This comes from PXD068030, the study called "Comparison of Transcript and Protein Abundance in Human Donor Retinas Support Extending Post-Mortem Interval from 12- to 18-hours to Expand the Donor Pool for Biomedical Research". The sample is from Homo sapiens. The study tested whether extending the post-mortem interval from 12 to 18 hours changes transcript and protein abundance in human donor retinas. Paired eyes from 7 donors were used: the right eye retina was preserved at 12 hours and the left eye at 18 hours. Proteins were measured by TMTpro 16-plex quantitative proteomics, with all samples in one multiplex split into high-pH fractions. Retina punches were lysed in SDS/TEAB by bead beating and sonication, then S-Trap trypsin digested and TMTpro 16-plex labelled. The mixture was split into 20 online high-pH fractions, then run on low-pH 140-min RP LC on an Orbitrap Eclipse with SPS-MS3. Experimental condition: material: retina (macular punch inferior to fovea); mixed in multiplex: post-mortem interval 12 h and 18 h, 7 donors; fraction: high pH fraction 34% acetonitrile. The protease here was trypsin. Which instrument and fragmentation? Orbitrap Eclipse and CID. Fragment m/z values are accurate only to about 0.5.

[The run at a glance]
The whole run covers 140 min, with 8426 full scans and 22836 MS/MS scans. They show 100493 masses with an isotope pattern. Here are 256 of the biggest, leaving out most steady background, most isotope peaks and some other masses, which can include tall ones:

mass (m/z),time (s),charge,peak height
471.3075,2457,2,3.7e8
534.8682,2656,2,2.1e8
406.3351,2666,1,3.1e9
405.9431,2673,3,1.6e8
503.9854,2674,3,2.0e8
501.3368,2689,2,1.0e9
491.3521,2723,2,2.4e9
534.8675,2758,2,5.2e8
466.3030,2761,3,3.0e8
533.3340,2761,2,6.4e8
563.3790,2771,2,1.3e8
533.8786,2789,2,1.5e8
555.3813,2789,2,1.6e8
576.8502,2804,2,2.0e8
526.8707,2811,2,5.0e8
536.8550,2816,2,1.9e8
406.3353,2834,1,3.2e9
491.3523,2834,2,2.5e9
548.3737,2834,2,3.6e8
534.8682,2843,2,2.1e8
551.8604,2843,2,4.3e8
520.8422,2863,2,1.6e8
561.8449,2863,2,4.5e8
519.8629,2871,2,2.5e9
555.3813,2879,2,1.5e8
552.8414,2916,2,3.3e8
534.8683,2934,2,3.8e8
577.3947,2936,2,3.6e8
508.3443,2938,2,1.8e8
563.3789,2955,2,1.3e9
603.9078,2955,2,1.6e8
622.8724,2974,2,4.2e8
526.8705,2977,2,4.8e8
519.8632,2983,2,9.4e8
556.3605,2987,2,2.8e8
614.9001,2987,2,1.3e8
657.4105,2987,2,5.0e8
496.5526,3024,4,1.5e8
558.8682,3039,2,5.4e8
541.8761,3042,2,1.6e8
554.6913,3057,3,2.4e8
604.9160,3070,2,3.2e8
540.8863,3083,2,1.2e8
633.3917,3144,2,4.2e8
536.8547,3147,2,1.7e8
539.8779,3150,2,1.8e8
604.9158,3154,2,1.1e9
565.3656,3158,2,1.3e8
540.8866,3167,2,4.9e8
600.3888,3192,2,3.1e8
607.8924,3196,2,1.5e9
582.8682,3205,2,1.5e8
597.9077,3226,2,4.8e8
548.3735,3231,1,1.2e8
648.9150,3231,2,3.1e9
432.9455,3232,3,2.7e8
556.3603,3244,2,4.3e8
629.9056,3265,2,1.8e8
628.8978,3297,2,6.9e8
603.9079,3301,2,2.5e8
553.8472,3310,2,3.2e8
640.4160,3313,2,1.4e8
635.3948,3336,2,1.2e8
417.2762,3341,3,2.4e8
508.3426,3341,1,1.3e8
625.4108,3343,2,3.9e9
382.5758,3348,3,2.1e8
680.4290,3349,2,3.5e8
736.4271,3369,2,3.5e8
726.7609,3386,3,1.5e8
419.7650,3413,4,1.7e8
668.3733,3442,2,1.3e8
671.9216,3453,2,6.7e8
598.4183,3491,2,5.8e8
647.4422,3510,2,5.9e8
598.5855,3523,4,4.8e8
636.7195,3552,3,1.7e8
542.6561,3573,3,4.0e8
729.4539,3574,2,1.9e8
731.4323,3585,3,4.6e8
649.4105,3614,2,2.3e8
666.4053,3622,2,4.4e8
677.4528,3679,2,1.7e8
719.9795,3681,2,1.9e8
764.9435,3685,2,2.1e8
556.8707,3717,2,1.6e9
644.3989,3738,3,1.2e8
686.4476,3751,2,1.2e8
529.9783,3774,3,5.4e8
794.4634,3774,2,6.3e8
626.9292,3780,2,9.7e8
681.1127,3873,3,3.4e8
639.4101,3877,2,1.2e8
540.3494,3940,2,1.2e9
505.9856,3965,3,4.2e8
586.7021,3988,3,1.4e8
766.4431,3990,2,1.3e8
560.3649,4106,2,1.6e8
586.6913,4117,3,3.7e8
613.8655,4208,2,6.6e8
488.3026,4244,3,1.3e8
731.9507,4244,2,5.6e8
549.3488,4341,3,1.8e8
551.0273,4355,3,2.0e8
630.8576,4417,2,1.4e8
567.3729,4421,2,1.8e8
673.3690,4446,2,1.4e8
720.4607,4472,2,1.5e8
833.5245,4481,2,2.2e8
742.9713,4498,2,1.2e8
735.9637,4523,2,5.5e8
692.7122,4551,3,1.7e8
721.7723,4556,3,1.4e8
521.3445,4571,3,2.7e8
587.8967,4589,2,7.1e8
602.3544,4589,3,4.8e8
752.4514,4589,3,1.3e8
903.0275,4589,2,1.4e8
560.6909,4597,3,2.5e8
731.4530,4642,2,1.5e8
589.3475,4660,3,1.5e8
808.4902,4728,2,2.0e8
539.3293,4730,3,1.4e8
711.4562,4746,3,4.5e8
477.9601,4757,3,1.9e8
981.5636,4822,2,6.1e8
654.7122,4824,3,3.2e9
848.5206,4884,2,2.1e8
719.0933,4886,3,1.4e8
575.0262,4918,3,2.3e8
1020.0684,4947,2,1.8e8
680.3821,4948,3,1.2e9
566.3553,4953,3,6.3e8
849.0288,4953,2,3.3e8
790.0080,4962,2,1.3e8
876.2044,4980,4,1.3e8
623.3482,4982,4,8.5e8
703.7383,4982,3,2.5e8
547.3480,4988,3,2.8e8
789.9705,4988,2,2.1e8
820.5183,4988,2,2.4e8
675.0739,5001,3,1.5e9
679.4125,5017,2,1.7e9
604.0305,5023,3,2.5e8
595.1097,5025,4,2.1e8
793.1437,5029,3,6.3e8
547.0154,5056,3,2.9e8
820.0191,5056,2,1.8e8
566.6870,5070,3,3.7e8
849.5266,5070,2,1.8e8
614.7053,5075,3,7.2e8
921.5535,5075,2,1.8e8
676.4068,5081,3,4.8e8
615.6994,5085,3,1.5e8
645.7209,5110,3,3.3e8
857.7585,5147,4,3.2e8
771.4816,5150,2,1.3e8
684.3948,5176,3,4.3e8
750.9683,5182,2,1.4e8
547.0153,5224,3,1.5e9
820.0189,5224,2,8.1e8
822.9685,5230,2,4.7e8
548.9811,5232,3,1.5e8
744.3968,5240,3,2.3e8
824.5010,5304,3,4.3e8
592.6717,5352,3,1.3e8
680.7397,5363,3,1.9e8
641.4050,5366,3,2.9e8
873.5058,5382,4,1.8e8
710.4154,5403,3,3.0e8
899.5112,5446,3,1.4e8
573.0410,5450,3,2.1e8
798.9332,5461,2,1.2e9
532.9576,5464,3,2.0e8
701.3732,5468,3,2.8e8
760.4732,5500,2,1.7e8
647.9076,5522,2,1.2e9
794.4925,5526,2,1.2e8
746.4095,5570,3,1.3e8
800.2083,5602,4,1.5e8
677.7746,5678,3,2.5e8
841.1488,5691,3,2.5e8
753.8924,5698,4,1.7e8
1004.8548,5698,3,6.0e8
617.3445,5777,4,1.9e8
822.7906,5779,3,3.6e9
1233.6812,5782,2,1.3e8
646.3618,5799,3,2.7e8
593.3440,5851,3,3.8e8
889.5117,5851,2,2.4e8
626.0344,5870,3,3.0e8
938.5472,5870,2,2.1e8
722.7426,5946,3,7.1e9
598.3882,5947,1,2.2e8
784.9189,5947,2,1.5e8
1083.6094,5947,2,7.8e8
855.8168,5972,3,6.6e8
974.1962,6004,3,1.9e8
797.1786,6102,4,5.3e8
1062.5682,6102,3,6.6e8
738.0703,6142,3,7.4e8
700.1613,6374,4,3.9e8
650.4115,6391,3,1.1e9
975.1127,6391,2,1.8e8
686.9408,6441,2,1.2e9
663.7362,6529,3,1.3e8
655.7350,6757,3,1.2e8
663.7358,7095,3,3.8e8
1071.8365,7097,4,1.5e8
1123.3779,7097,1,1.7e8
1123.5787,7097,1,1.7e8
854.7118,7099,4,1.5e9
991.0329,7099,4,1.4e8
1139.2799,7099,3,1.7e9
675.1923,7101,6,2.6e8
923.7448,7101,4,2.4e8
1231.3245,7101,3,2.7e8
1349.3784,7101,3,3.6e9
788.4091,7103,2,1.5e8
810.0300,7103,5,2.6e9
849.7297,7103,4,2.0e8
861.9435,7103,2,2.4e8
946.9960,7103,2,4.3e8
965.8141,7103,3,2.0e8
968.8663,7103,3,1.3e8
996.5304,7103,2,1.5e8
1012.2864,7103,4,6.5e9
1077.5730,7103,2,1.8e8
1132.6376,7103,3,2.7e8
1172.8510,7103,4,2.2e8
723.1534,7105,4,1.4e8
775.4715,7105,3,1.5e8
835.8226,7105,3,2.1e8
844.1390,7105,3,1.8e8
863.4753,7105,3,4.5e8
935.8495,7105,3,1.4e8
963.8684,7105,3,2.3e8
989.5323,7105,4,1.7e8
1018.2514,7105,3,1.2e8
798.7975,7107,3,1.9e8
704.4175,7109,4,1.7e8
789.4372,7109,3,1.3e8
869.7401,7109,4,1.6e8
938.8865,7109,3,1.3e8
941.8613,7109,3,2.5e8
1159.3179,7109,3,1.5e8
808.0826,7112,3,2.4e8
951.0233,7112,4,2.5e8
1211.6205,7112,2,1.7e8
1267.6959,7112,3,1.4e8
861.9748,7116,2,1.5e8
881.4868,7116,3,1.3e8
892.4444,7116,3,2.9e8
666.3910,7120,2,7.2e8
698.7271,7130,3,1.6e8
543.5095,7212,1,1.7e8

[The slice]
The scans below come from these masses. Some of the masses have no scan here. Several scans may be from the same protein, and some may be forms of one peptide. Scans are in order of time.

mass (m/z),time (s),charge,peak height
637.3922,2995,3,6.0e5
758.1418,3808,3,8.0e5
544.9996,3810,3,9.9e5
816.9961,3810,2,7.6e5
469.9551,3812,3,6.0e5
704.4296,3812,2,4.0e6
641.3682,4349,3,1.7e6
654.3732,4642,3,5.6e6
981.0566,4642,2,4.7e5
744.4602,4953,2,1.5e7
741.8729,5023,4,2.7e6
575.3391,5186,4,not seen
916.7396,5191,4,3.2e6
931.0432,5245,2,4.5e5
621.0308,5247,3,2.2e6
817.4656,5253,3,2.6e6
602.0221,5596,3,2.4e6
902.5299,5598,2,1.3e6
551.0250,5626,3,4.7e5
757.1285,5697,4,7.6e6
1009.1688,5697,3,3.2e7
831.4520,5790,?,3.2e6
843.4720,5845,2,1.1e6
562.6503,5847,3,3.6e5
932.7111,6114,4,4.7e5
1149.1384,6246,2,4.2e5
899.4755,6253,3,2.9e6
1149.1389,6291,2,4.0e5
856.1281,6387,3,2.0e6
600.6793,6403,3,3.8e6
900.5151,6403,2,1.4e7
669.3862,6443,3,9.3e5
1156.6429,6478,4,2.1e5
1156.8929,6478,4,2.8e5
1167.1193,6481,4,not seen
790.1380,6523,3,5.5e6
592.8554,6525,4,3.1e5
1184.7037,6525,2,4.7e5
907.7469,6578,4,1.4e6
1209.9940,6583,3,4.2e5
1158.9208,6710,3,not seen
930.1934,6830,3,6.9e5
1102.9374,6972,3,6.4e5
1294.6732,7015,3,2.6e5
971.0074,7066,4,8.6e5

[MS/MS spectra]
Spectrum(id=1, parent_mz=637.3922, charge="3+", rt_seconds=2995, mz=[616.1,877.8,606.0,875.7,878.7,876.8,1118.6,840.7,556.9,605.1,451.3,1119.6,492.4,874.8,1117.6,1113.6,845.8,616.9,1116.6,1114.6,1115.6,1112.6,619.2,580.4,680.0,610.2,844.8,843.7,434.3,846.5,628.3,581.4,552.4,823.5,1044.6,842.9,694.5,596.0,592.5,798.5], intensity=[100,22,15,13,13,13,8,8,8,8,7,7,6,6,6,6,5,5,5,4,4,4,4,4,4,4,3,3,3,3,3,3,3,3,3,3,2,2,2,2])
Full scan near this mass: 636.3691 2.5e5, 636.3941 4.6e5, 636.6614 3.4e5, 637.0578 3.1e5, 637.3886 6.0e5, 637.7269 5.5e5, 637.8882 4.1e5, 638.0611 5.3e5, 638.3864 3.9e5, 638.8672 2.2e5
Proposed sequence: [TMTpro]-K[TMTpro]FVEVM[Oxidation]TK[TMTpro]
Certainty: 0.90
Protein: Syntaxin-3 (STX3, Q13277)
Assignments:
556.9: b4++
451.3: y1
1112.6: b4
680.0: b6++
552.4: y2
798.5: y4

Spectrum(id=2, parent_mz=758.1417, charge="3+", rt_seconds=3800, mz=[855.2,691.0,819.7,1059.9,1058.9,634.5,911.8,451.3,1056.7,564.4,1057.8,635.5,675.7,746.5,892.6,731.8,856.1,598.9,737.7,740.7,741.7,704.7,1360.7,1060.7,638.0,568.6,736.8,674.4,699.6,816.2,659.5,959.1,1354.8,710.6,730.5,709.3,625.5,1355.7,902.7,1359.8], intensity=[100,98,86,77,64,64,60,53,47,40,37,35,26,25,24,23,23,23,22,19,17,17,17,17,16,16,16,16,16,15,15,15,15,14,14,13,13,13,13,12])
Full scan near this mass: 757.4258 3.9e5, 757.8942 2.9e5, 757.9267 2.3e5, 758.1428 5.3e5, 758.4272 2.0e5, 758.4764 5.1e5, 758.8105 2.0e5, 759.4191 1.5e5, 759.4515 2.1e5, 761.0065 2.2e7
Proposed sequence: [TMTpro]-K[TMTpro]ISGTTALQEALK[TMTpro]
Certainty: 0.99
Protein: CAP-Gly domain-containing linker protein 2 (CLIP2, Q9UDT6) (or a close relative)
Assignments:
855.2: b11++
691.0: b8++
819.7: b10++
634.5: b7++
911.8: b12++
451.3: y1
564.4: y2
635.5: y3
892.6: y5
598.9: b6++
737.7: b1
659.5: y10-H2O++
625.5: b7-H2O++
902.7: b12-H2O++

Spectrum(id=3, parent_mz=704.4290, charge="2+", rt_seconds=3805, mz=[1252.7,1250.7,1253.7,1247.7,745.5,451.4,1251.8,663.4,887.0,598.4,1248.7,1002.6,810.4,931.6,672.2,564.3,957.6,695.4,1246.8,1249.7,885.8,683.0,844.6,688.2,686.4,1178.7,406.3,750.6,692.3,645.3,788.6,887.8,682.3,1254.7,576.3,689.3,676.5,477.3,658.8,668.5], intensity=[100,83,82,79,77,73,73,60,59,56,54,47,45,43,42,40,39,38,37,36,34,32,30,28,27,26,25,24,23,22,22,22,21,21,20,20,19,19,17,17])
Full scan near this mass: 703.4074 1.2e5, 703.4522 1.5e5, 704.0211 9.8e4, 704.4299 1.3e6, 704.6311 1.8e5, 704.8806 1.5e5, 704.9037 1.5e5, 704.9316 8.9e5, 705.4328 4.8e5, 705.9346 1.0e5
Proposed sequence: [TMTpro]-TASVFFK[TMTpro]
Certainty: 0.99
Protein: Proton-coupled zinc antiporter SLC30A9, mitochondrial (SLC30A9, Q6PML9)
Assignments:
745.5: y3
451.4: y1
663.4: b4
598.4: y2
1002.6: y6
810.4: b5
931.6: y5
564.3: b3
957.6: b6
695.4: precursor-H2O++
844.6: y4
406.3: b1
645.3: b4-H2O
477.3: b2

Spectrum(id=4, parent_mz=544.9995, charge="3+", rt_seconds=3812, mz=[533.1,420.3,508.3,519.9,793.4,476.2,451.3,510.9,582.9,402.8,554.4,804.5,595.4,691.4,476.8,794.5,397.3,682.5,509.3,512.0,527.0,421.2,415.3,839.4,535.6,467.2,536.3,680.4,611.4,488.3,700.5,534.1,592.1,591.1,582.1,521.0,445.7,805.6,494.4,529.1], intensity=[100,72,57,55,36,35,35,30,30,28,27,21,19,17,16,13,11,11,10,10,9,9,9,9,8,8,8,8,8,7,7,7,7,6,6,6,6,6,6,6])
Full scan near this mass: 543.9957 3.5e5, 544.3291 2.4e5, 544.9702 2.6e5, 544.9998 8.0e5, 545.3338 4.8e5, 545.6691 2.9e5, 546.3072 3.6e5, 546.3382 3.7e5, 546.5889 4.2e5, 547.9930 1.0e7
Proposed sequence: [TMTpro]-TTALIFSSGK[TMTpro]
Certainty: 0.99
Protein: TATA-box-binding protein (TBP, P20226) (or a close relative)
Assignments:
508.3: y2
519.9: b7++
476.2: b6++
451.3: y1
510.9: b7-H2O++
582.9: b9-H2O++
402.8: b5++
554.4: b8-H2O++
804.5: b5
595.4: y3
691.4: b4
682.5: y4
509.3: y2 13C
415.3: y5++
592.1: b9++
805.6: b5 13C

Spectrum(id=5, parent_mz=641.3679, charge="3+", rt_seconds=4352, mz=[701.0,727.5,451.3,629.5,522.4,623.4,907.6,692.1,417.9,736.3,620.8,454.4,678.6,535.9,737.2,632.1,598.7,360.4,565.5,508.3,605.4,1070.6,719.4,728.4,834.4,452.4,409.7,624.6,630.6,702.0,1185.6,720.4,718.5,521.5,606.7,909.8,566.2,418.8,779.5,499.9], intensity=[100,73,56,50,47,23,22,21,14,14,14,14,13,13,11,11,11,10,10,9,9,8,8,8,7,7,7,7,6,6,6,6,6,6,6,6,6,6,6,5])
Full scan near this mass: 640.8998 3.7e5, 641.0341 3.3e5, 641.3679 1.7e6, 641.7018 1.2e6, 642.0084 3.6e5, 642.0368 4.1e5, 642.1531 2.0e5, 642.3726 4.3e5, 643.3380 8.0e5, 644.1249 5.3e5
Proposed sequence: [TMTpro]-FLLTGAYDNTAK[TMTpro]
Certainty: 0.99
Protein: U4/U6 small nuclear ribonucleoprotein Prp4 (PRPF4, O43172)
Assignments:
701.0: b10++
727.5: b11-H2O++
451.3: y1
522.4: y2
623.4: y3
907.6: b6
692.1: b10-H2O++
736.3: b11++ or y11++
454.4: b6++
678.6: b3
535.9: b7++
565.5: b2
508.3: y6++
605.4: y3-H2O
1070.6: b7
719.4: y4-H2O
834.4: y5-H2O
624.6: y3 13C
1185.6: b8
779.5: b4

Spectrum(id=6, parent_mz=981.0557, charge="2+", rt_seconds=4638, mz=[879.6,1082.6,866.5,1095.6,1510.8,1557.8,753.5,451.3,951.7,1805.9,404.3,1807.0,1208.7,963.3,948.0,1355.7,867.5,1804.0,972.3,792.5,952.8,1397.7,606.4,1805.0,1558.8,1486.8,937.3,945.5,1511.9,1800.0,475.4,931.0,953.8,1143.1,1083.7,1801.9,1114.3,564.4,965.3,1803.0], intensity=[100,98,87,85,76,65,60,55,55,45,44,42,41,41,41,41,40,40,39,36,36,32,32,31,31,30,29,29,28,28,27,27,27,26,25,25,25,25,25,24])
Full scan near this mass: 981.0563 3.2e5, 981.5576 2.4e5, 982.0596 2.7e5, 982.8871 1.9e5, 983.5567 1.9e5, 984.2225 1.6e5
Proposed sequence: [TMTpro]-VAMFLTDSNNIK[TMTpro]
Certainty: 0.99
Protein: Lysine--tRNA ligase (KARS1, Q15046)
Assignments:
879.6: y5
1082.6: b7
866.5: b5
1095.6: y7
1510.8: b11
1557.8: y11
753.5: b4
451.3: y1
404.3: b1
1208.7: y8
1355.7: y9
867.5: b5 13C
972.3: precursor-H2O++
792.5: y4
1397.7: b10
606.4: b3
1558.8: y11 13C
1486.8: y10
1511.9: b11 13C
475.4: b2
1083.7: b7 13C
564.4: y2

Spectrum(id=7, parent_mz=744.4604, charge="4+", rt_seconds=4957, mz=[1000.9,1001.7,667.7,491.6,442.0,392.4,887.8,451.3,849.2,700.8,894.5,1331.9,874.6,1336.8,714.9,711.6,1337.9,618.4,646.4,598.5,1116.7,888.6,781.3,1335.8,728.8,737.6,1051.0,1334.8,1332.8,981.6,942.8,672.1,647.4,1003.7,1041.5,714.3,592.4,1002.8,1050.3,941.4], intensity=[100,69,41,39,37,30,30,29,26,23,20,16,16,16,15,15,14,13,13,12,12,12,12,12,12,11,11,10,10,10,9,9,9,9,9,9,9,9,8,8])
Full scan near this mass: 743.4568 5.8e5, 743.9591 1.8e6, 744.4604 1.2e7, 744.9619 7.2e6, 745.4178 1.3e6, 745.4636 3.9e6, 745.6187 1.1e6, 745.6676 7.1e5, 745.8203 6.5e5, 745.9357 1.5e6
Proposed sequence: unidentified

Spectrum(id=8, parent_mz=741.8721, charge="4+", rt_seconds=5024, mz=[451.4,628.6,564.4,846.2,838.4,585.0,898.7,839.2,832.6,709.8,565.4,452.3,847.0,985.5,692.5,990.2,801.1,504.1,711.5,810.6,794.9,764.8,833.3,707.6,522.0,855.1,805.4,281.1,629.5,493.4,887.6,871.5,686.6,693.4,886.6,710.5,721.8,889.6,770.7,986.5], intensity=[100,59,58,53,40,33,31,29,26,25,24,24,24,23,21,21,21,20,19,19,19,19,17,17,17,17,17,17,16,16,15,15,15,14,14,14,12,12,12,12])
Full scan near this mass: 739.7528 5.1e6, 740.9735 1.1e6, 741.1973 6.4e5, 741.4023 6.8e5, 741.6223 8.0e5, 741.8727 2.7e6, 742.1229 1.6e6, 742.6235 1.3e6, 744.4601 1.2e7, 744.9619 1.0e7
Proposed sequence: [TMTpro]-SYLSMVGSC[Carbamidomethyl]C[Carbamidomethyl]TSASPTVC[Carbamidomethyl]FLK[TMTpro] with an M+1 precursor
Certainty: 0.99
Protein: Vitamin D-binding protein (GC, P02774)
Assignments:
451.4: y1
628.6: y8++
564.4: y2
846.2: b13-H2O++
838.4: y12++
585.0: y7++
898.7: b14++
565.4: y2 13C
452.3: y1 13C
985.5: b6
990.2: y15++
711.5: y3
707.6: y10++
855.1: b13++
871.5: y4
886.6: b5
889.6: b14-H2O++
986.5: b6 13C

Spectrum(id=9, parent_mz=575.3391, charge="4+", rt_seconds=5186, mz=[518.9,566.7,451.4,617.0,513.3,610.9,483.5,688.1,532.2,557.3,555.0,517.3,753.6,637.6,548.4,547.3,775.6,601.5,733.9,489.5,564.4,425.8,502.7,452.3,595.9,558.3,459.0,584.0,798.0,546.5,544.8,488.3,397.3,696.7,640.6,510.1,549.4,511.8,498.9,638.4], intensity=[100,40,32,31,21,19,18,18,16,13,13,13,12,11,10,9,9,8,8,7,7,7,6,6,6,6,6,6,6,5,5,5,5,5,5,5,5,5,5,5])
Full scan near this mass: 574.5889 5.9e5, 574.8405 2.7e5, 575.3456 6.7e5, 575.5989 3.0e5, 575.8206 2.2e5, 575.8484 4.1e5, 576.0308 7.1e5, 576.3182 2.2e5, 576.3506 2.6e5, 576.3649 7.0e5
Proposed sequence: [TMTpro]-DVLAEANGTFALNLLK[TMTpro] with an M+1 precursor
Certainty: 0.45
Not ruled out: [TMTpro]-DVLAEAN[Deamidated]GTFALNLLK[TMTpro] (confidence 0.15); [TMTpro]-DVLAEANGTFALN[Deamidated]LLK[TMTpro] (confidence 0.05)
Deamidation and a 13C precursor both add about 1 Da.
Protein: Serpin B6 (SERPINB6, P35237), if the peptide is right
Assignments, taking the likeliest candidate:
451.4: y1
547.3: y2-NH3
564.4: y2
452.3: y1 13C
798.0: y12++

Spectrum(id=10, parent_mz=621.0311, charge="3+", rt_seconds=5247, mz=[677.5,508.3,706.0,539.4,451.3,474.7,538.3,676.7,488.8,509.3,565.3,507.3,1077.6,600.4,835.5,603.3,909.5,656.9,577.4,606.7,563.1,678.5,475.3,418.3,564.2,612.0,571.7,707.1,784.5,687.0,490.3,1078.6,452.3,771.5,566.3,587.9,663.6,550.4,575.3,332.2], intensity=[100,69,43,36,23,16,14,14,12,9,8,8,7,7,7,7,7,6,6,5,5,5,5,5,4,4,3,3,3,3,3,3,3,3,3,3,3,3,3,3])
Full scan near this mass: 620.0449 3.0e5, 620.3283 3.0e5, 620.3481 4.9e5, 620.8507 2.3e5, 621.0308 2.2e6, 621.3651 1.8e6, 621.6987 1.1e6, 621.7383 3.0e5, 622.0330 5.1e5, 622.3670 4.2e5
Proposed sequence: [TMTpro]-VC[Carbamidomethyl]GTLLEYLGK[TMTpro]
Certainty: 0.99
Protein: SPRY domain-containing protein 3 (SPRYD3, Q8NCJ5)
Assignments:
677.5: b9++
508.3: y2
706.0: b10++
539.4: b7++
451.3: y1
474.7: b6++
509.3: y2 13C
1077.6: b7
835.5: b5
418.3: b5++
784.5: y4
490.3: y2-H2O
1078.6: b7 13C
452.3: y1 13C

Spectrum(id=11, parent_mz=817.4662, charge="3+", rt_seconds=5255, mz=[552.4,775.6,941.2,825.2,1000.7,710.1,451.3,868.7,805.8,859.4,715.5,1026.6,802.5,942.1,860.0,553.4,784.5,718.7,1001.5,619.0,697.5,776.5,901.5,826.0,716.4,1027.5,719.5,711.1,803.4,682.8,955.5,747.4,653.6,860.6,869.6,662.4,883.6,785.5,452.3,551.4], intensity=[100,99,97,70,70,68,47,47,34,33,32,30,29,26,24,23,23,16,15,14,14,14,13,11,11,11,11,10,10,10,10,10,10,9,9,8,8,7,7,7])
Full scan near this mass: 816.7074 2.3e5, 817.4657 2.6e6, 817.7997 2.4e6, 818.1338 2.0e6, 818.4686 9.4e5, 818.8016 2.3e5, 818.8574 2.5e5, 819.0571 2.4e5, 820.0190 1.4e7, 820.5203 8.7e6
Proposed sequence: [TMTpro]-STNYGQAPLSLLVSYTK[TMTpro]
Certainty: 0.90
Protein: Vitamin D-binding protein (GC, P02774)
Assignments:
552.4: y2
775.6: b12++
941.2: b15-H2O++
825.2: b13++
1000.7: b16++
710.1: b11-H2O++
451.3: y1
868.7: b14++
715.5: y3
1026.6: b7
802.5: y4
553.4: y2 13C
784.5: y4-H2O
619.0: b9++
697.5: y3-H2O
901.5: y5
716.4: y3 13C
1027.5: b7 13C
803.4: y4 13C
955.5: b6
653.6: b10-H2O++
662.4: b10++
883.6: y5-H2O
452.3: y1 13C

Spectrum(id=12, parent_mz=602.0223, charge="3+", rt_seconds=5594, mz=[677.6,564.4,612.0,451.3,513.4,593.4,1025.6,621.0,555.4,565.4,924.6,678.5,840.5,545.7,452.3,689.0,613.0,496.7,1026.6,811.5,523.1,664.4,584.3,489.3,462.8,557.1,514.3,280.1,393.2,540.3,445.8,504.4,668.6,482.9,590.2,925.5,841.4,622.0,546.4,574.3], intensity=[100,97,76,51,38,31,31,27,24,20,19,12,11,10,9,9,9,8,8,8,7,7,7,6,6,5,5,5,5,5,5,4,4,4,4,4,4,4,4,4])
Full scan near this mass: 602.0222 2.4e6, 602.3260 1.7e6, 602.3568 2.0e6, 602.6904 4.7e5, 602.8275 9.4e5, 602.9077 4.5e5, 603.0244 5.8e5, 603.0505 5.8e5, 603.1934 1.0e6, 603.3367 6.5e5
Proposed sequence: [TMTpro]-SDFSVWTILK[TMTpro]
Certainty: 0.99
Protein: Oxysterol-binding protein-related protein 2 (OSBPL2, Q9H1P3)
Assignments:
677.6: y3 or b9++
564.4: y2
612.0: b8-H2O++
451.3: y1
621.0: b8++
555.4: b7-H2O++
565.4: y2 13C
840.5: b5
452.3: y1 13C
489.3: b2-H2O
482.9: y5++
841.4: b5 13C
546.4: y2-H2O

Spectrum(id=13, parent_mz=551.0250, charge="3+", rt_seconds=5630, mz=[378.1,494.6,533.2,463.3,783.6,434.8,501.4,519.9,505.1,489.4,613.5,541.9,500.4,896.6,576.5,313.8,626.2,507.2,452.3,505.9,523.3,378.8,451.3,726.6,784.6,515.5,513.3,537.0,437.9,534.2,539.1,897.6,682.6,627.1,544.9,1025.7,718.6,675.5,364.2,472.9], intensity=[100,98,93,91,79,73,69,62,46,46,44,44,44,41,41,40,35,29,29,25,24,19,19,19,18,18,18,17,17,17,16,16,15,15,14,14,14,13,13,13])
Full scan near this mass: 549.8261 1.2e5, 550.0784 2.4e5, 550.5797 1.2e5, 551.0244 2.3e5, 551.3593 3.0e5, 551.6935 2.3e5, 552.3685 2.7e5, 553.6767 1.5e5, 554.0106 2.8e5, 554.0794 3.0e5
Proposed sequence: [TMTpro]-LAHELGLLVILR
Certainty: 0.99
Protein: Beta-galactosidase (GLB1, P16278)
Assignments:
463.3: b6++
783.6: y7
434.8: b5++
519.9: b7++
489.4: b2
613.5: y5
500.4: y4
896.6: y8
576.5: b8++
313.8: b3++
626.2: b9++
726.6: y6
784.6: y7 13C
513.3: y9++
897.6: y8 13C
682.6: b10++
1025.7: y9
364.2: y6++

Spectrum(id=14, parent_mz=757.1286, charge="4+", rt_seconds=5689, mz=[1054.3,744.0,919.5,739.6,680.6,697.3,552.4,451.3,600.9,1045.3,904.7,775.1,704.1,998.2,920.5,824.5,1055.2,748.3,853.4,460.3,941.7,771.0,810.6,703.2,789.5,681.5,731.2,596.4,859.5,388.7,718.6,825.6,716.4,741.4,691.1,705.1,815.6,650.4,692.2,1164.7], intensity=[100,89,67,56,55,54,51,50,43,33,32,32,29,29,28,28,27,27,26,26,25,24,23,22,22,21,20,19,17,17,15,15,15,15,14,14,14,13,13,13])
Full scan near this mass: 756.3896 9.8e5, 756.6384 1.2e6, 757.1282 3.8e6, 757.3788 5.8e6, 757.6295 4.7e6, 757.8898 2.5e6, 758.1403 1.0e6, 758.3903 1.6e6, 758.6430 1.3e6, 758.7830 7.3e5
Proposed sequence: [TMTpro]-FGSYC[Carbamidomethyl]PTTC[Carbamidomethyl]GIADFLSTYQTK[TMTpro]
Certainty: 0.90
Protein: Fibrinogen gamma chain (FGG, P02679)
Assignments:
1054.3: y16++
919.5: b5
739.6: y10++
680.6: y3
552.4: y2
451.3: y1
904.7: y13++
775.1: b11++
704.1: y9++
998.2: b15++
920.5: b5 13C
824.5: y12++
941.7: b14++
810.6: b12++
681.5: y3 13C
596.4: b3
718.6: b10++
741.4: b4-H2O
815.6: y12-H2O++
1164.7: b18-H2O++

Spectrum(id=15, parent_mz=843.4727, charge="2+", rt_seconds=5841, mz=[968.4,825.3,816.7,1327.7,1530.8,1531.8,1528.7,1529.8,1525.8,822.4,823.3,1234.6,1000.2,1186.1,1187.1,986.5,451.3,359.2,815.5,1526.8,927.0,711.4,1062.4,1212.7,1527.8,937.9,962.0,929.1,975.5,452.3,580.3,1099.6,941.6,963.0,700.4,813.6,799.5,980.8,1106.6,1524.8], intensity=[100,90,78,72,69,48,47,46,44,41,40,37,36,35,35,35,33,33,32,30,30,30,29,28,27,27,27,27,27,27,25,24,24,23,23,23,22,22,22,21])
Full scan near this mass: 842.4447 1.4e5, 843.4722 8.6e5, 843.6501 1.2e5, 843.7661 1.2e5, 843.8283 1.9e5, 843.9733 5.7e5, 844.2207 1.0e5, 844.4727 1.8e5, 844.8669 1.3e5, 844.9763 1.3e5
Proposed sequence: [TMTpro]-FQMFQLIDIAR
Certainty: 0.99
Protein: RAF proto-oncogene serine/threonine-protein kinase (RAF1, P04049)
Assignments:
1327.7: b8
1234.6: y10
986.5: b5
359.2: y3
711.4: b3
1212.7: b7
975.5: y8
452.3: b1
580.3: b2
1099.6: b6
700.4: y6
1106.6: y9

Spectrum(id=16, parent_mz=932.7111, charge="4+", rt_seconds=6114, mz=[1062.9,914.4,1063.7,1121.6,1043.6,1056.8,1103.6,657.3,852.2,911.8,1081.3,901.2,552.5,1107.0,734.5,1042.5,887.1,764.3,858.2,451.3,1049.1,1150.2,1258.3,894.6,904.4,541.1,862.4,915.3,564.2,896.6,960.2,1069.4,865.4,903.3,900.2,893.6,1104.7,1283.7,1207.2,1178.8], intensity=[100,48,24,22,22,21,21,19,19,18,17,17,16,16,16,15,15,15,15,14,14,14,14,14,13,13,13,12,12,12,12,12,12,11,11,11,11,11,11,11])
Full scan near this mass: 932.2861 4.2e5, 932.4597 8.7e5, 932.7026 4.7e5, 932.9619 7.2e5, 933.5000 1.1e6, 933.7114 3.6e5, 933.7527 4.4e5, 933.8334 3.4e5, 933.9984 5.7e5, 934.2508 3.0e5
Proposed sequence: [TMTpro]-LSDQC[Carbamidomethyl]TGLQGFLVFHSFGGGTGSGFTSLLM[Oxidation]ER with an M+1 precursor
Certainty: 0.75
Protein: Tubulin alpha-4A chain (TUBA4A, P68366), if the peptide is right
Assignments:
1121.6: b17++
764.3: y6
451.3: y3
1150.2: b18++
564.2: y4
1069.4: y9
865.4: y7
1207.2: b20++
1178.8: b19++

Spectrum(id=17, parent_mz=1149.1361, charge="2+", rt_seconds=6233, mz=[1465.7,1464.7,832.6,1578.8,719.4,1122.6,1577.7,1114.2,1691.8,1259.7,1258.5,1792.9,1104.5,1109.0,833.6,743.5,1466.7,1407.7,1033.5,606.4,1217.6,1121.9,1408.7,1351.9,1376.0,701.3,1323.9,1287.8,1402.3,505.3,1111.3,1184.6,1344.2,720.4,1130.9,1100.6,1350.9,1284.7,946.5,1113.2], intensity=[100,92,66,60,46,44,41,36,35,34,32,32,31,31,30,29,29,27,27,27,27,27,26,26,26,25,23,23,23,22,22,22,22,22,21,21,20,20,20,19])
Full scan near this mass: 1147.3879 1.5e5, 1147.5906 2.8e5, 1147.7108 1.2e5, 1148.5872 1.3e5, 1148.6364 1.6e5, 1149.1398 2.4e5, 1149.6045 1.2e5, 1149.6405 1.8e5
Proposed sequence: [TMTpro]-SITIIGGGFLGSELAC[Carbamidomethyl]ALGR with an M+1 precursor
Certainty: 0.85
Protein: Apoptosis-inducing factor 1, mitochondrial (AIFM1, O95831)
Assignments:
1465.7: y15 13C
1464.7: y15
832.6: b5
719.4: b4
1122.6: a9
1577.7: y16
833.6: b5 13C
1407.7: y14
1033.5: y10
606.4: b3
1408.7: y14 13C
701.3: b4-H2O
505.3: b2
720.4: b4 13C
946.5: b7

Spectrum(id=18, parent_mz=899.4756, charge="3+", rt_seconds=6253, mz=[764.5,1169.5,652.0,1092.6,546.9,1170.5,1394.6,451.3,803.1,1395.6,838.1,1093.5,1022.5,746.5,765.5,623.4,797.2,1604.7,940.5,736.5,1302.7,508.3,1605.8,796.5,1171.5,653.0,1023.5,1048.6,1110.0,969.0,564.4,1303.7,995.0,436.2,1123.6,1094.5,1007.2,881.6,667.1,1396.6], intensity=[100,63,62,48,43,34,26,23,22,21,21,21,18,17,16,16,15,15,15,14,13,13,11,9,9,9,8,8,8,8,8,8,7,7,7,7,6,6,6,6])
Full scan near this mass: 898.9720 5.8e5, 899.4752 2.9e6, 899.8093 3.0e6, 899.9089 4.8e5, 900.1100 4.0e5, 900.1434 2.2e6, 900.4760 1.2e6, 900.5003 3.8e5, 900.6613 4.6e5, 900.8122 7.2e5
Proposed sequence: [TMTpro]-FMYFEFPQPLPVC[Carbamidomethyl]GDIK[TMTpro]
Certainty: 0.98
Protein: Phosphatidylinositol 3,4,5-trisphosphate 3-phosphatase and dual-specificity protein phosphatase PTEN (PTEN, P60484)
Assignments:
764.5: y11++
1169.5: b6
652.0: y9++
1092.6: y7
546.9: y7++
1170.5: b6 13C
1394.6: b8
451.3: y1
803.1: b10++
1395.6: b8 13C
838.1: y12++
1093.5: y7 13C
1022.5: b5
746.5: b9++
1604.7: b10
736.5: y4
1302.7: y9
1605.8: b10 13C
1023.5: b5 13C
1048.6: y15-H2O++
564.4: y2
1303.7: y9 13C

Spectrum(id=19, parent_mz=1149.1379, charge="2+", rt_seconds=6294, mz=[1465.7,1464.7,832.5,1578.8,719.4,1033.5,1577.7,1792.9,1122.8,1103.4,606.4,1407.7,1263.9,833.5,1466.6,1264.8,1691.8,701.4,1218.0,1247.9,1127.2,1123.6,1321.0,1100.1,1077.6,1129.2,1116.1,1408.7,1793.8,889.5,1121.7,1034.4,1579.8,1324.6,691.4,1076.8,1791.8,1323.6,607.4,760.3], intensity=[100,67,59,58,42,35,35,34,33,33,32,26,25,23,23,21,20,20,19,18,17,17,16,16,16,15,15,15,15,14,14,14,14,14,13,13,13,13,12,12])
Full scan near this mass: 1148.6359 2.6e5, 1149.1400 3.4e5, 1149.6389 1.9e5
Proposed sequence: [TMTpro]-SITIIGGGFLGSELAC[Carbamidomethyl]ALGR with an M+1 precursor
Certainty: 0.90
Protein: Apoptosis-inducing factor 1, mitochondrial (AIFM1, O95831)
Assignments:
1464.7: y15
832.5: b5
719.4: b4
1033.5: y10
1577.7: y16
606.4: b3
1407.7: y14
833.5: b5 13C
701.4: b4-H2O
1408.7: y14 13C
889.5: b6
1034.4: y10 13C
691.4: a4
1791.8: y18
607.4: b3 13C
760.3: y7

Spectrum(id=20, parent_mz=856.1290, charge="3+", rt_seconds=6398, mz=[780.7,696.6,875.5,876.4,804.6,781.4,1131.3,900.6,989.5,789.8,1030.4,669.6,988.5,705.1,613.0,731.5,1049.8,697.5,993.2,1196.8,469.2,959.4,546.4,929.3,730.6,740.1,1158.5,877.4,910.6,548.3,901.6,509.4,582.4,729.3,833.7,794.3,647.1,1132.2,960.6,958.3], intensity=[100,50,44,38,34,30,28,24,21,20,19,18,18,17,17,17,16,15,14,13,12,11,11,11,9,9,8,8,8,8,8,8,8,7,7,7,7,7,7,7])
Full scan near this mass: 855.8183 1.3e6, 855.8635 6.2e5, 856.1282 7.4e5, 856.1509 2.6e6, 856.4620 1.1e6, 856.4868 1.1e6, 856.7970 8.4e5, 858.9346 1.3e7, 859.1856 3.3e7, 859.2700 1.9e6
Proposed sequence: [TMTpro]-LQPGSLPQVLAQATEM[Oxidation]LYMR
Certainty: 0.90
Protein: Nuclear cap-binding protein subunit 1 (NCBP1, Q09161)
Assignments:
804.6: b13++
1131.3: b18++
900.6: b6
1030.4: y8
669.6: b10++
705.1: b11++
613.0: b9++
1049.8: b17++
993.2: b16++
1196.8: b19++
469.2: y3
959.4: y7
546.4: b2
1158.5: y9
910.6: b15-H2O++
901.6: b6 13C
582.4: y4
729.3: y5
960.6: y7 13C

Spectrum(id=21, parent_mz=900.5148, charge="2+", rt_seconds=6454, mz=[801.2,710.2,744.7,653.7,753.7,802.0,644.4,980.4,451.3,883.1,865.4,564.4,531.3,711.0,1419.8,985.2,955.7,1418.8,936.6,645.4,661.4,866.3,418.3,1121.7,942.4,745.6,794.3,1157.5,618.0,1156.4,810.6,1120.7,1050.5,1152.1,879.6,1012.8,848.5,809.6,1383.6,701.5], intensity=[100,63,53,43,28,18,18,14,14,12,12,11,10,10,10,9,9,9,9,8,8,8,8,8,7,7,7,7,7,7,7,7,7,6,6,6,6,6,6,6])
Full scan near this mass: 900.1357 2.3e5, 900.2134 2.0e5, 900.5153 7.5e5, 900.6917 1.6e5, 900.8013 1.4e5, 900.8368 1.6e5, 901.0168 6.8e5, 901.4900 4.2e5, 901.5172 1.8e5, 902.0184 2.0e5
Proposed sequence: [TMTpro]-IILGGFSQGGALSLY
Certainty: 0.90
Protein: Acyl-protein thioesterase 1 (LYPLA1, O75608)
Assignments:
644.4: b3
531.3: b2
1419.8: b12 13C
1418.8: b12
645.4: b3 13C
418.3: b1
1156.4: y12
1120.7: b8
701.5: b4

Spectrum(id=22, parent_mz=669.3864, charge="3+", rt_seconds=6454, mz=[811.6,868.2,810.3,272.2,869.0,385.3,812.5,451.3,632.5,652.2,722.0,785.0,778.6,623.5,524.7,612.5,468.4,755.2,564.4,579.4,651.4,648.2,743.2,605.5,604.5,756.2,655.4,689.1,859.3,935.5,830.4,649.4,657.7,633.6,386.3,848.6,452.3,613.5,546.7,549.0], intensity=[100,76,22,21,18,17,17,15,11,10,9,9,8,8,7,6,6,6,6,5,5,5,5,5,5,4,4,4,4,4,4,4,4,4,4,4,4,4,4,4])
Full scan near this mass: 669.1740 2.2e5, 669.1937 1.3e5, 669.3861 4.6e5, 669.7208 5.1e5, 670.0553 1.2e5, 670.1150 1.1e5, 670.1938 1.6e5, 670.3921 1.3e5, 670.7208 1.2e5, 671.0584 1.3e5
Proposed sequence: [TMTpro]-LLFQELQSMNIIPR
Certainty: 0.90
Protein: DNA-directed RNA polymerase III subunit RPC2 (POLR3B, Q9NW08)
Assignments:
811.6: b11++
868.2: b12++
272.2: y2
385.3: y3
632.5: b8++
778.6: a4
612.5: y5
755.2: b10++
935.5: b5
830.4: y7
386.3: y3 13C

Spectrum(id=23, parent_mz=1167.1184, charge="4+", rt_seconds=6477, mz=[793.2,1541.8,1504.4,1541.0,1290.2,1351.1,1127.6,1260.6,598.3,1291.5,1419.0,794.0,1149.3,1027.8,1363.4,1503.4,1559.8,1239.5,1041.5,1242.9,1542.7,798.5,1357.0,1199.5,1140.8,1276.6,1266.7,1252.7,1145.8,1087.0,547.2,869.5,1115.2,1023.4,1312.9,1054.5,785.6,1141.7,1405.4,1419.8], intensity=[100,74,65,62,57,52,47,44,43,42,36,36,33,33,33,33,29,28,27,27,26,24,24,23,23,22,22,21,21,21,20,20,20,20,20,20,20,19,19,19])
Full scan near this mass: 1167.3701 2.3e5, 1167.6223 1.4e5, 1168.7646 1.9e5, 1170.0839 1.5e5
Proposed sequence: [TMTpro]-SGSAADTQAVADAVTYQLGFHSIELNEPPLVHTAASLFK[TMTpro] with an M+1 precursor
Certainty: 0.50
Protein: Proteasome subunit beta type-6 (PSMB6, P28072), if the peptide is right
Assignments:
793.2: b6
1541.0: b27++
598.3: y2
1419.0: b25++
1041.5: y7
798.5: y4
547.2: b9++
869.5: y5
1023.4: y7-H2O
1405.4: b38+++

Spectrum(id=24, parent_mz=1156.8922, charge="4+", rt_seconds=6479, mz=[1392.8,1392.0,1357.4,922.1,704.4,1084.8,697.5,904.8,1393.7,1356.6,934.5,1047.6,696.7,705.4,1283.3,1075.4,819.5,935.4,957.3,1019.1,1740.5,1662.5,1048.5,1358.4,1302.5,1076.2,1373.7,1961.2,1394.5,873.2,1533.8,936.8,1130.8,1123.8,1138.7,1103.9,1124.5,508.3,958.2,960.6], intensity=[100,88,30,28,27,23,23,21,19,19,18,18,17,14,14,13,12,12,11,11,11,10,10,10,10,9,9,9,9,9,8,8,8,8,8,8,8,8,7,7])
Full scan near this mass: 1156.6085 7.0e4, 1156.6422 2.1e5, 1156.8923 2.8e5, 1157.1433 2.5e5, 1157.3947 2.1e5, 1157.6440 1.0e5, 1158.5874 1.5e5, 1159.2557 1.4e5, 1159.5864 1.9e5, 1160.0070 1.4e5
Proposed sequence: [TMTpro]-VWVN[Deamidated]GVK[TMTpro]PGVVQYLGETQFAPGQWAGVVLDDPVGK[TMTpro] with an M+1 precursor
Certainty: 0.90
Protein: CAP-Gly domain-containing linker protein 2 (CLIP2, Q9UDT6)
Assignments:
1392.8: b7
1392.0: b20++
704.4: y4
1393.7: b7 13C
1356.6: b19++
934.5: y6
1047.6: y7
705.4: y4 13C
1075.4: b14++
819.5: y5
935.4: y6 13C
957.3: y16++
1048.5: y7 13C
1373.7: y11
873.2: b11++ or y14++
1103.9: b15++
508.3: y2
960.6: b6

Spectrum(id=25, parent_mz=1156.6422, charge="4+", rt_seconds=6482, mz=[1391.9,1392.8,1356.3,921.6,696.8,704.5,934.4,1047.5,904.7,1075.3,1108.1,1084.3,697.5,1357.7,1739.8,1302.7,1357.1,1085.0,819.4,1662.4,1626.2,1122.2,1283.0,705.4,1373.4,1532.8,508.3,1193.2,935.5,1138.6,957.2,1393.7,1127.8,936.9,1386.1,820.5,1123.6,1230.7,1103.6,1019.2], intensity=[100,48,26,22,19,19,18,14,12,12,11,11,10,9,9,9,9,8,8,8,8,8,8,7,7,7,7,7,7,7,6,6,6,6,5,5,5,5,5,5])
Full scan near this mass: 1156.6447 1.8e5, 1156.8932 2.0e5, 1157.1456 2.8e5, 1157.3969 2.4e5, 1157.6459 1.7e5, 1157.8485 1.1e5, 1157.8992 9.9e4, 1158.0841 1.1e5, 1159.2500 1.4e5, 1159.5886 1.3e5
Proposed sequence: [TMTpro]-VWVN[Deamidated]GVK[TMTpro]PGVVQYLGETQFAPGQWAGVVLDDPVGK[TMTpro]
Certainty: 0.80
Protein: CAP-Gly domain-containing linker protein 2 (CLIP2, Q9UDT6), if the peptide is right
Assignments:
1391.9: b20++
1356.3: b19++
921.6: y15++
696.8: b7++
704.5: y4
934.4: y6
1047.5: y7
1075.3: b14++
1739.8: b27++
1302.7: y10
819.4: y5
1626.2: b24++
1283.0: b18++
705.4: y4 13C
1532.8: b23++
508.3: y2
935.5: y6 13C
957.2: y16++
936.9: b12++
820.5: y5 13C
1103.6: b15++

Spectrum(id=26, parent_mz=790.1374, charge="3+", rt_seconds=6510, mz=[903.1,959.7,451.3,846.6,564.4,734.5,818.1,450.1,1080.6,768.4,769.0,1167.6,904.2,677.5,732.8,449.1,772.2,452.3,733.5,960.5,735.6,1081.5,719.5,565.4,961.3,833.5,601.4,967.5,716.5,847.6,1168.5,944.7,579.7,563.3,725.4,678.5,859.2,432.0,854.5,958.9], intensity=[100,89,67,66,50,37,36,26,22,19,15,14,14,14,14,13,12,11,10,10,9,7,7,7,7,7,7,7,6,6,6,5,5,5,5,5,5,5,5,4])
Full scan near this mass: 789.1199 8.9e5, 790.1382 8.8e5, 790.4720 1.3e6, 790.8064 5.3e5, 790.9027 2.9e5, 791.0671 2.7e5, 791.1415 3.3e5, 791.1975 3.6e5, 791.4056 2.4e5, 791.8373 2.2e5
Proposed sequence: [TMTpro]-SLDSFLLSPEAAVGLLK[TMTpro]
Certainty: 0.99
Protein: Transportin-3 (TNPO3, Q9Y5L0)
Assignments:
903.1: b15++
959.7: b16++
451.3: y1
846.6: b14++
564.4: y2
734.5: y4
818.1: b13++
1080.6: b7
768.4: b12++
1167.6: b8
677.5: y3
732.8: b11++
452.3: y1 13C
735.6: y4 13C
1081.5: b7 13C
565.4: y2 13C
833.5: y5
601.4: y9++
967.5: b6
716.5: y4-H2O
1168.5: b8 13C
678.5: y3 13C
854.5: b5

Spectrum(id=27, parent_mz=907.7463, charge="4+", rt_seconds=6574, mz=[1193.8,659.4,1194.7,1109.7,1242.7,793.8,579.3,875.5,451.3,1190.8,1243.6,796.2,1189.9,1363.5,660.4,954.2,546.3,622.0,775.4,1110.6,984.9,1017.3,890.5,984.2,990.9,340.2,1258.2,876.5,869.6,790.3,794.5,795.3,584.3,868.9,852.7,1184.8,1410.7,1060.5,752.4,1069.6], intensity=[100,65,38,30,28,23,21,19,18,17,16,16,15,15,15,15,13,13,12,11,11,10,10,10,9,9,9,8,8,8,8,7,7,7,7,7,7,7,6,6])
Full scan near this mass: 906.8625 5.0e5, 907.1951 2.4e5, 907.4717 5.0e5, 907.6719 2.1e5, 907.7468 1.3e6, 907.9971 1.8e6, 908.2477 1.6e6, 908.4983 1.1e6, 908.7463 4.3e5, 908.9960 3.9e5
Proposed sequence: [TMTpro]-QILPFPLEPAPTLGLFSNYSTM[Oxidation]DPVQK[TMTpro]
Certainty: 0.99
Protein: Zinc finger protein 385A (ZNF385A, Q96PM9)
Assignments:
1193.8: y19++
659.4: b3
1109.7: y17++
1242.7: b8
579.3: y2
875.5: a5
451.3: y1
1243.6: b8 13C
1363.5: y22++
954.2: y14++
546.3: b2
622.0: b8++
775.4: y4
890.5: y5
340.2: y3++
1258.2: y20++
868.9: y12++
852.7: b13-H2O++
1184.8: y19-H2O++
1410.7: b10

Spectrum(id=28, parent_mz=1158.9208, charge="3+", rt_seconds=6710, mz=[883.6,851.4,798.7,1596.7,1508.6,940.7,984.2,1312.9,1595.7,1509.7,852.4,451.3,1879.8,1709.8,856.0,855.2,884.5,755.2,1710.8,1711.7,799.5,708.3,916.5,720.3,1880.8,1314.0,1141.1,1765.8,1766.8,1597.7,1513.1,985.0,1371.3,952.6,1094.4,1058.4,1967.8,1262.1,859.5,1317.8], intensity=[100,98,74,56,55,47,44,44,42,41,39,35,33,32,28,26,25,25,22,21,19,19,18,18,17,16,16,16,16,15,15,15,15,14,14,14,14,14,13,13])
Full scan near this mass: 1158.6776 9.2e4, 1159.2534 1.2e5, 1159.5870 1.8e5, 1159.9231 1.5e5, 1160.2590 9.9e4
Proposed sequence: [TMTpro]-MNVAMPSWFDIIGLSPDSQEDESGIK[TMTpro]
Certainty: 0.90
Protein: Acyl-protein thioesterase 1 (LYPLA1, O75608)
Assignments:
883.6: y14++
851.4: b5
1596.7: b11
1508.6: y11
940.7: b14++
984.2: b15++
1312.9: y21++
1595.7: y12
1509.7: y11 13C
852.4: b5 13C
451.3: y1
1879.8: b14
1709.8: b12
855.2: y13++ or b12++
1710.8: b12 13C
708.3: y4
720.3: b4
1880.8: b14 13C
1765.8: y14
1597.7: b11 13C
1513.1: b25++
952.6: y6
1262.1: b20++

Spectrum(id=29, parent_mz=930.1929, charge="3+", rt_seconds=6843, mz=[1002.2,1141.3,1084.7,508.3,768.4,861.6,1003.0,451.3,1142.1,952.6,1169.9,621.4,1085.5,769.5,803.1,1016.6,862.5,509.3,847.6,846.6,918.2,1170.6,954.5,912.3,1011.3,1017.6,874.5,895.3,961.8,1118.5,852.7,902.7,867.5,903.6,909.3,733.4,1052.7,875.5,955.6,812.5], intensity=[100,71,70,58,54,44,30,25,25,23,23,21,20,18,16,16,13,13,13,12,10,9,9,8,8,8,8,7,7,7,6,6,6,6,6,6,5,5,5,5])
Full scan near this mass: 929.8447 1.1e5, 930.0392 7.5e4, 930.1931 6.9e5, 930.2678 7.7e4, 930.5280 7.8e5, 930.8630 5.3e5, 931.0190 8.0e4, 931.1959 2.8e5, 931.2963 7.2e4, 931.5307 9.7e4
Proposed sequence: [TMTpro]-LSEVLGLNDETM[Oxidation]VLSVFIGK[TMTpro]
Certainty: 0.99
Protein: Exportin-7 (XPO7, Q9UIA9)
Assignments:
1002.2: b16-H2O++
1141.3: b18++
1084.7: b17++
508.3: y2
768.4: y4
861.6: b13++
451.3: y1
952.6: b15-H2O++
1169.9: b19++
621.4: y3
769.5: y4 13C
803.1: b12-H2O++
1016.6: b7
509.3: y2 13C
846.6: b5
918.2: b14++
954.5: y6
1011.3: b16++
1017.6: b7 13C
961.8: b15++
867.5: y5
733.4: b4
955.6: y6 13C

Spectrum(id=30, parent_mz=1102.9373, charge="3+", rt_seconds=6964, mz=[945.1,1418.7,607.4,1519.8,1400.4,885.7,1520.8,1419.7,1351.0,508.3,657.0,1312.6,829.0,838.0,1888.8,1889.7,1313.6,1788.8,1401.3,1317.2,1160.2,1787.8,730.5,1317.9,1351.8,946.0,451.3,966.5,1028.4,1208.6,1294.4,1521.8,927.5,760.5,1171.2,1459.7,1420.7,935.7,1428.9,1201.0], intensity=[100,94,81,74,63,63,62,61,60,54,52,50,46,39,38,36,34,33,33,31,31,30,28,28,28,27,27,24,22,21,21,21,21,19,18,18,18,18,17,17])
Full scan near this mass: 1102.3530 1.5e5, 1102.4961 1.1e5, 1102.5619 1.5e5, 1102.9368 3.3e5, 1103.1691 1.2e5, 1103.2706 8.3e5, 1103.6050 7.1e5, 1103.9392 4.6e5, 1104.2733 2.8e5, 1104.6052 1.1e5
Proposed sequence: [TMTpro]-YVW[Dioxidation]AATAGGVFQSITPIEIDMIVGK[TMTpro]
Certainty: 0.80
Protein: Profilin-2 (PFN2, P35080), if the peptide is right
Assignments:
945.1: b15++
1418.7: y10
607.4: y3
1519.8: y11
1400.4: b23++
885.7: b14-H2O++
1520.8: y11 13C
1419.7: y10 13C
1351.0: b22++
508.3: y2
657.0: b10++
1312.6: b10
829.0: b13-H2O++
838.0: b13++
1888.8: b15
1889.7: b15 13C
1313.6: b10 13C
1788.8: b14 13C
1787.8: b14
730.5: b11++
451.3: y1
966.5: y6
1028.4: b6
1208.6: y8
1294.4: b21++
927.5: b5
760.5: y11++
1171.2: b19++
1459.7: b11
1428.9: b24++

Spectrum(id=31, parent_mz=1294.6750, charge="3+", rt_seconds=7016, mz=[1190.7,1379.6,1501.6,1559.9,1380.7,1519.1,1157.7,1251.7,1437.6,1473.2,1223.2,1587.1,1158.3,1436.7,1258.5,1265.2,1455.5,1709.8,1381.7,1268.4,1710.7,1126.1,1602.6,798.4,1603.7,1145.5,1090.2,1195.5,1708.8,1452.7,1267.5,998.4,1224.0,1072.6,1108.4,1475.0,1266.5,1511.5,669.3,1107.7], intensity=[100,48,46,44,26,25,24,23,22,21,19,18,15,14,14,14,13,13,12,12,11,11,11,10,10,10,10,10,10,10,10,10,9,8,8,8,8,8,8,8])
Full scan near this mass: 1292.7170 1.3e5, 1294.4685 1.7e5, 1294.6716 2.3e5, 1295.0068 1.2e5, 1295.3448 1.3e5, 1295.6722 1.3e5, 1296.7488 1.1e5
Proposed sequence: [TMTpro]-TAIAM[Oxidation]GMAQALGPDTPFTAIAGSEIFSLEMSK[TMTpro] with an M+1 precursor
Certainty: 0.45
Not ruled out: [TMTpro]-TAIAMGM[Oxidation]AQALGPDTPFTAIAGSEIFSLEMSK[TMTpro] with an M+1 precursor (confidence 0.45)
Same sequence; the site is what is uncertain.
Protein: RuvB-like 2 (RUVBL2, Q9Y230)
Assignments, taking the likeliest candidate:
1379.6: b11
1380.7: b11 13C
1251.7: y21++
1223.2: y20++
1436.7: b12
1258.5: y8
1602.6: y12
798.4: y4
1603.7: y12 13C
1145.5: y7
1195.5: b9
998.4: y6
1266.5: b10
669.3: y3

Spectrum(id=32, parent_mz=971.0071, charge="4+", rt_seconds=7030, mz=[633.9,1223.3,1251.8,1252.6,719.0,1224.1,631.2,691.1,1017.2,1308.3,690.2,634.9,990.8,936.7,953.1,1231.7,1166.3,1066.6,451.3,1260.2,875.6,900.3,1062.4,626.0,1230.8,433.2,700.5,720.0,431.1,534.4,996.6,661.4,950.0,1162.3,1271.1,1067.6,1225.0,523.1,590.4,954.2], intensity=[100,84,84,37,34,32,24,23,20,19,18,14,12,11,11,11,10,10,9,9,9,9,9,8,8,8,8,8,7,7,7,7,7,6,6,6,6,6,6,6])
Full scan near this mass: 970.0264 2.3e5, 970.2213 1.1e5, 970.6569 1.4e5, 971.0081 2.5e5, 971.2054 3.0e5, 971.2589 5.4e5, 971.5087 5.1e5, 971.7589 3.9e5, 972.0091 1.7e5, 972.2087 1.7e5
Proposed sequence: [TMTpro]-TAIAM[Oxidation]GMAQALGPDTPFTAIAGSEIFSLEMSK[TMTpro]
Certainty: 0.70
Not ruled out: [TMTpro]-TAIAMGM[Oxidation]AQALGPDTPFTAIAGSEIFSLEMSK[TMTpro] (confidence 0.15)
Same sequence; the site is what is uncertain.
Protein: RuvB-like 2 (RUVBL2, Q9Y230)
Assignments, taking the likeliest candidate:
633.9: b10++
1223.3: y20++
1251.8: y21++
719.0: b12++
1308.3: y22++
1066.6: y17++
451.3: y1
875.6: b15++
433.2: y1-H2O or b6++
534.4: b8++
996.6: b7
661.4: b4
590.4: b3

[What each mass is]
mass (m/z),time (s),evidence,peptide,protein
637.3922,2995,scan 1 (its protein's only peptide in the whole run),[TMTpro]-K[TMTpro]FVEVM[Oxidation]TK[TMTpro],STX3 (rests on one peptide)
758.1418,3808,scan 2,[TMTpro]-K[TMTpro]ISGTTALQEALK[TMTpro],CLIP2 (or a close relative)
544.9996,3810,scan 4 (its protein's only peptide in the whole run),[TMTpro]-TTALIFSSGK[TMTpro],TBP (or a close relative) (rests on one peptide)
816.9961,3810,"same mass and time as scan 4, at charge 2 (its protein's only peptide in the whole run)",[TMTpro]-TTALIFSSGK[TMTpro],TBP (or a close relative) (rests on one peptide)
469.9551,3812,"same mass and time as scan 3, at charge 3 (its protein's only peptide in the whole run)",[TMTpro]-TASVFFK[TMTpro],SLC30A9 (rests on one peptide)
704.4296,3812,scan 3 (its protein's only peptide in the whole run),[TMTpro]-TASVFFK[TMTpro],SLC30A9 (rests on one peptide)
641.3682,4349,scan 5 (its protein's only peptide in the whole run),[TMTpro]-FLLTGAYDNTAK[TMTpro],PRPF4 (rests on one peptide)
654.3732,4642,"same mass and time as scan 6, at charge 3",[TMTpro]-VAMFLTDSNNIK[TMTpro],KARS1
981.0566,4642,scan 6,[TMTpro]-VAMFLTDSNNIK[TMTpro],KARS1
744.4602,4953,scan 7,unlabelled,-
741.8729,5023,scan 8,[TMTpro]-SYLSMVGSC[Carbamidomethyl]C[Carbamidomethyl]TSASPTVC[Carbamidomethyl]FLK[TMTpro] with an M+1 precursor,GC
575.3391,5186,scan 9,[TMTpro]-DVLAEANGTFALNLLK[TMTpro] with an M+1 precursor (only a guess),"SERPINB6, if the peptide is right"
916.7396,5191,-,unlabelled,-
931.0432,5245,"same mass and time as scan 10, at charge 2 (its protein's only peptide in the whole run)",[TMTpro]-VC[Carbamidomethyl]GTLLEYLGK[TMTpro],SPRYD3 (rests on one peptide)
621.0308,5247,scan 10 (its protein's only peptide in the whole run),[TMTpro]-VC[Carbamidomethyl]GTLLEYLGK[TMTpro],SPRYD3 (rests on one peptide)
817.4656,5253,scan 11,[TMTpro]-STNYGQAPLSLLVSYTK[TMTpro],GC
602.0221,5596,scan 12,[TMTpro]-SDFSVWTILK[TMTpro],OSBPL2
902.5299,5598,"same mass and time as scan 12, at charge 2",[TMTpro]-SDFSVWTILK[TMTpro],OSBPL2
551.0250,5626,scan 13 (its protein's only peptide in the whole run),[TMTpro]-LAHELGLLVILR,GLB1 (rests on one peptide)
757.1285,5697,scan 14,[TMTpro]-FGSYC[Carbamidomethyl]PTTC[Carbamidomethyl]GIADFLSTYQTK[TMTpro],FGG
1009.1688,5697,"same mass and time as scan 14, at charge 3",[TMTpro]-FGSYC[Carbamidomethyl]PTTC[Carbamidomethyl]GIADFLSTYQTK[TMTpro],FGG
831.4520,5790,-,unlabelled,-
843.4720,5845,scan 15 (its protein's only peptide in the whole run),[TMTpro]-FQMFQLIDIAR,RAF1 (rests on one peptide)
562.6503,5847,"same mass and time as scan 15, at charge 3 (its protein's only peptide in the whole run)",[TMTpro]-FQMFQLIDIAR,RAF1 (rests on one peptide)
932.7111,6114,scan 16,[TMTpro]-LSDQC[Carbamidomethyl]TGLQGFLVFHSFGGGTGSGFTSLLM[Oxidation]ER with an M+1 precursor (uncertain),"TUBA4A, if the peptide is right"
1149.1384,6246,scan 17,[TMTpro]-SITIIGGGFLGSELAC[Carbamidomethyl]ALGR with an M+1 precursor,AIFM1
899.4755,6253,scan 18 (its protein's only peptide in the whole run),[TMTpro]-FMYFEFPQPLPVC[Carbamidomethyl]GDIK[TMTpro],PTEN (rests on one peptide)
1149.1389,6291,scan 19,[TMTpro]-SITIIGGGFLGSELAC[Carbamidomethyl]ALGR with an M+1 precursor,AIFM1
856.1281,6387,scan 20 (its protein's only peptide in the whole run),[TMTpro]-LQPGSLPQVLAQATEM[Oxidation]LYMR,NCBP1 (rests on one peptide)
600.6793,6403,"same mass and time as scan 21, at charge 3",[TMTpro]-IILGGFSQGGALSLY,LYPLA1
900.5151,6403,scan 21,[TMTpro]-IILGGFSQGGALSLY,LYPLA1
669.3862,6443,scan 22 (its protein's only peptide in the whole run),[TMTpro]-LLFQELQSMNIIPR,POLR3B (rests on one peptide)
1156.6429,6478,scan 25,[TMTpro]-VWVN[Deamidated]GVK[TMTpro]PGVVQYLGETQFAPGQWAGVVLDDPVGK[TMTpro] (uncertain),"CLIP2, if the peptide is right"
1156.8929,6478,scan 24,[TMTpro]-VWVN[Deamidated]GVK[TMTpro]PGVVQYLGETQFAPGQWAGVVLDDPVGK[TMTpro] with an M+1 precursor,CLIP2
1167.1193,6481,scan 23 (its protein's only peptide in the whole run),[TMTpro]-SGSAADTQAVADAVTYQLGFHSIELNEPPLVHTAASLFK[TMTpro] with an M+1 precursor (only a guess),"PSMB6, if the peptide is right (rests on one peptide)"
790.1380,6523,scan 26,[TMTpro]-SLDSFLLSPEAAVGLLK[TMTpro],TNPO3
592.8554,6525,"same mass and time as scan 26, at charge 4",[TMTpro]-SLDSFLLSPEAAVGLLK[TMTpro],TNPO3
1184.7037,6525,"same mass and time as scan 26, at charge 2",[TMTpro]-SLDSFLLSPEAAVGLLK[TMTpro],TNPO3
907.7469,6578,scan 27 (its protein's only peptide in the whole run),[TMTpro]-QILPFPLEPAPTLGLFSNYSTM[Oxidation]DPVQK[TMTpro],ZNF385A (rests on one peptide)
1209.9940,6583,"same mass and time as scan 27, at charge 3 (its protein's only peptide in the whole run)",[TMTpro]-QILPFPLEPAPTLGLFSNYSTM[Oxidation]DPVQK[TMTpro],ZNF385A (rests on one peptide)
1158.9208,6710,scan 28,[TMTpro]-MNVAMPSWFDIIGLSPDSQEDESGIK[TMTpro],LYPLA1
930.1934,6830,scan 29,[TMTpro]-LSEVLGLNDETM[Oxidation]VLSVFIGK[TMTpro],XPO7
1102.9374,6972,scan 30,[TMTpro]-YVW[Dioxidation]AATAGGVFQSITPIEIDMIVGK[TMTpro] (uncertain),"PFN2, if the peptide is right"
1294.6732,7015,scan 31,[TMTpro]-TAIAM[Oxidation]GMAQALGPDTPFTAIAGSEIFSLEMSK[TMTpro] with an M+1 precursor (site uncertain),RUVBL2
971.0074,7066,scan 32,[TMTpro]-TAIAM[Oxidation]GMAQALGPDTPFTAIAGSEIFSLEMSK[TMTpro] (site uncertain),RUVBL2

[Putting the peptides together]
- Scans 2 and 24: 2 peptides of CAP-Gly domain-containing linker protein 2 (CLIP2, Q9UDT6). These scans cover residues 85-119 and 350-362 of its 1046 residues. 1 of the peptides could also come from a close relative. Scan 25 may belong here too.
- Scans 8 and 11: 2 peptides of Vitamin D-binding protein (GC, P02774). These scans cover residues 164-201 of its 474 residues.
- Scans 21 and 28: 2 peptides of Acyl-protein thioesterase 1 (LYPLA1, O75608). These scans cover residues 65-90 and 113-127 of its 230 residues.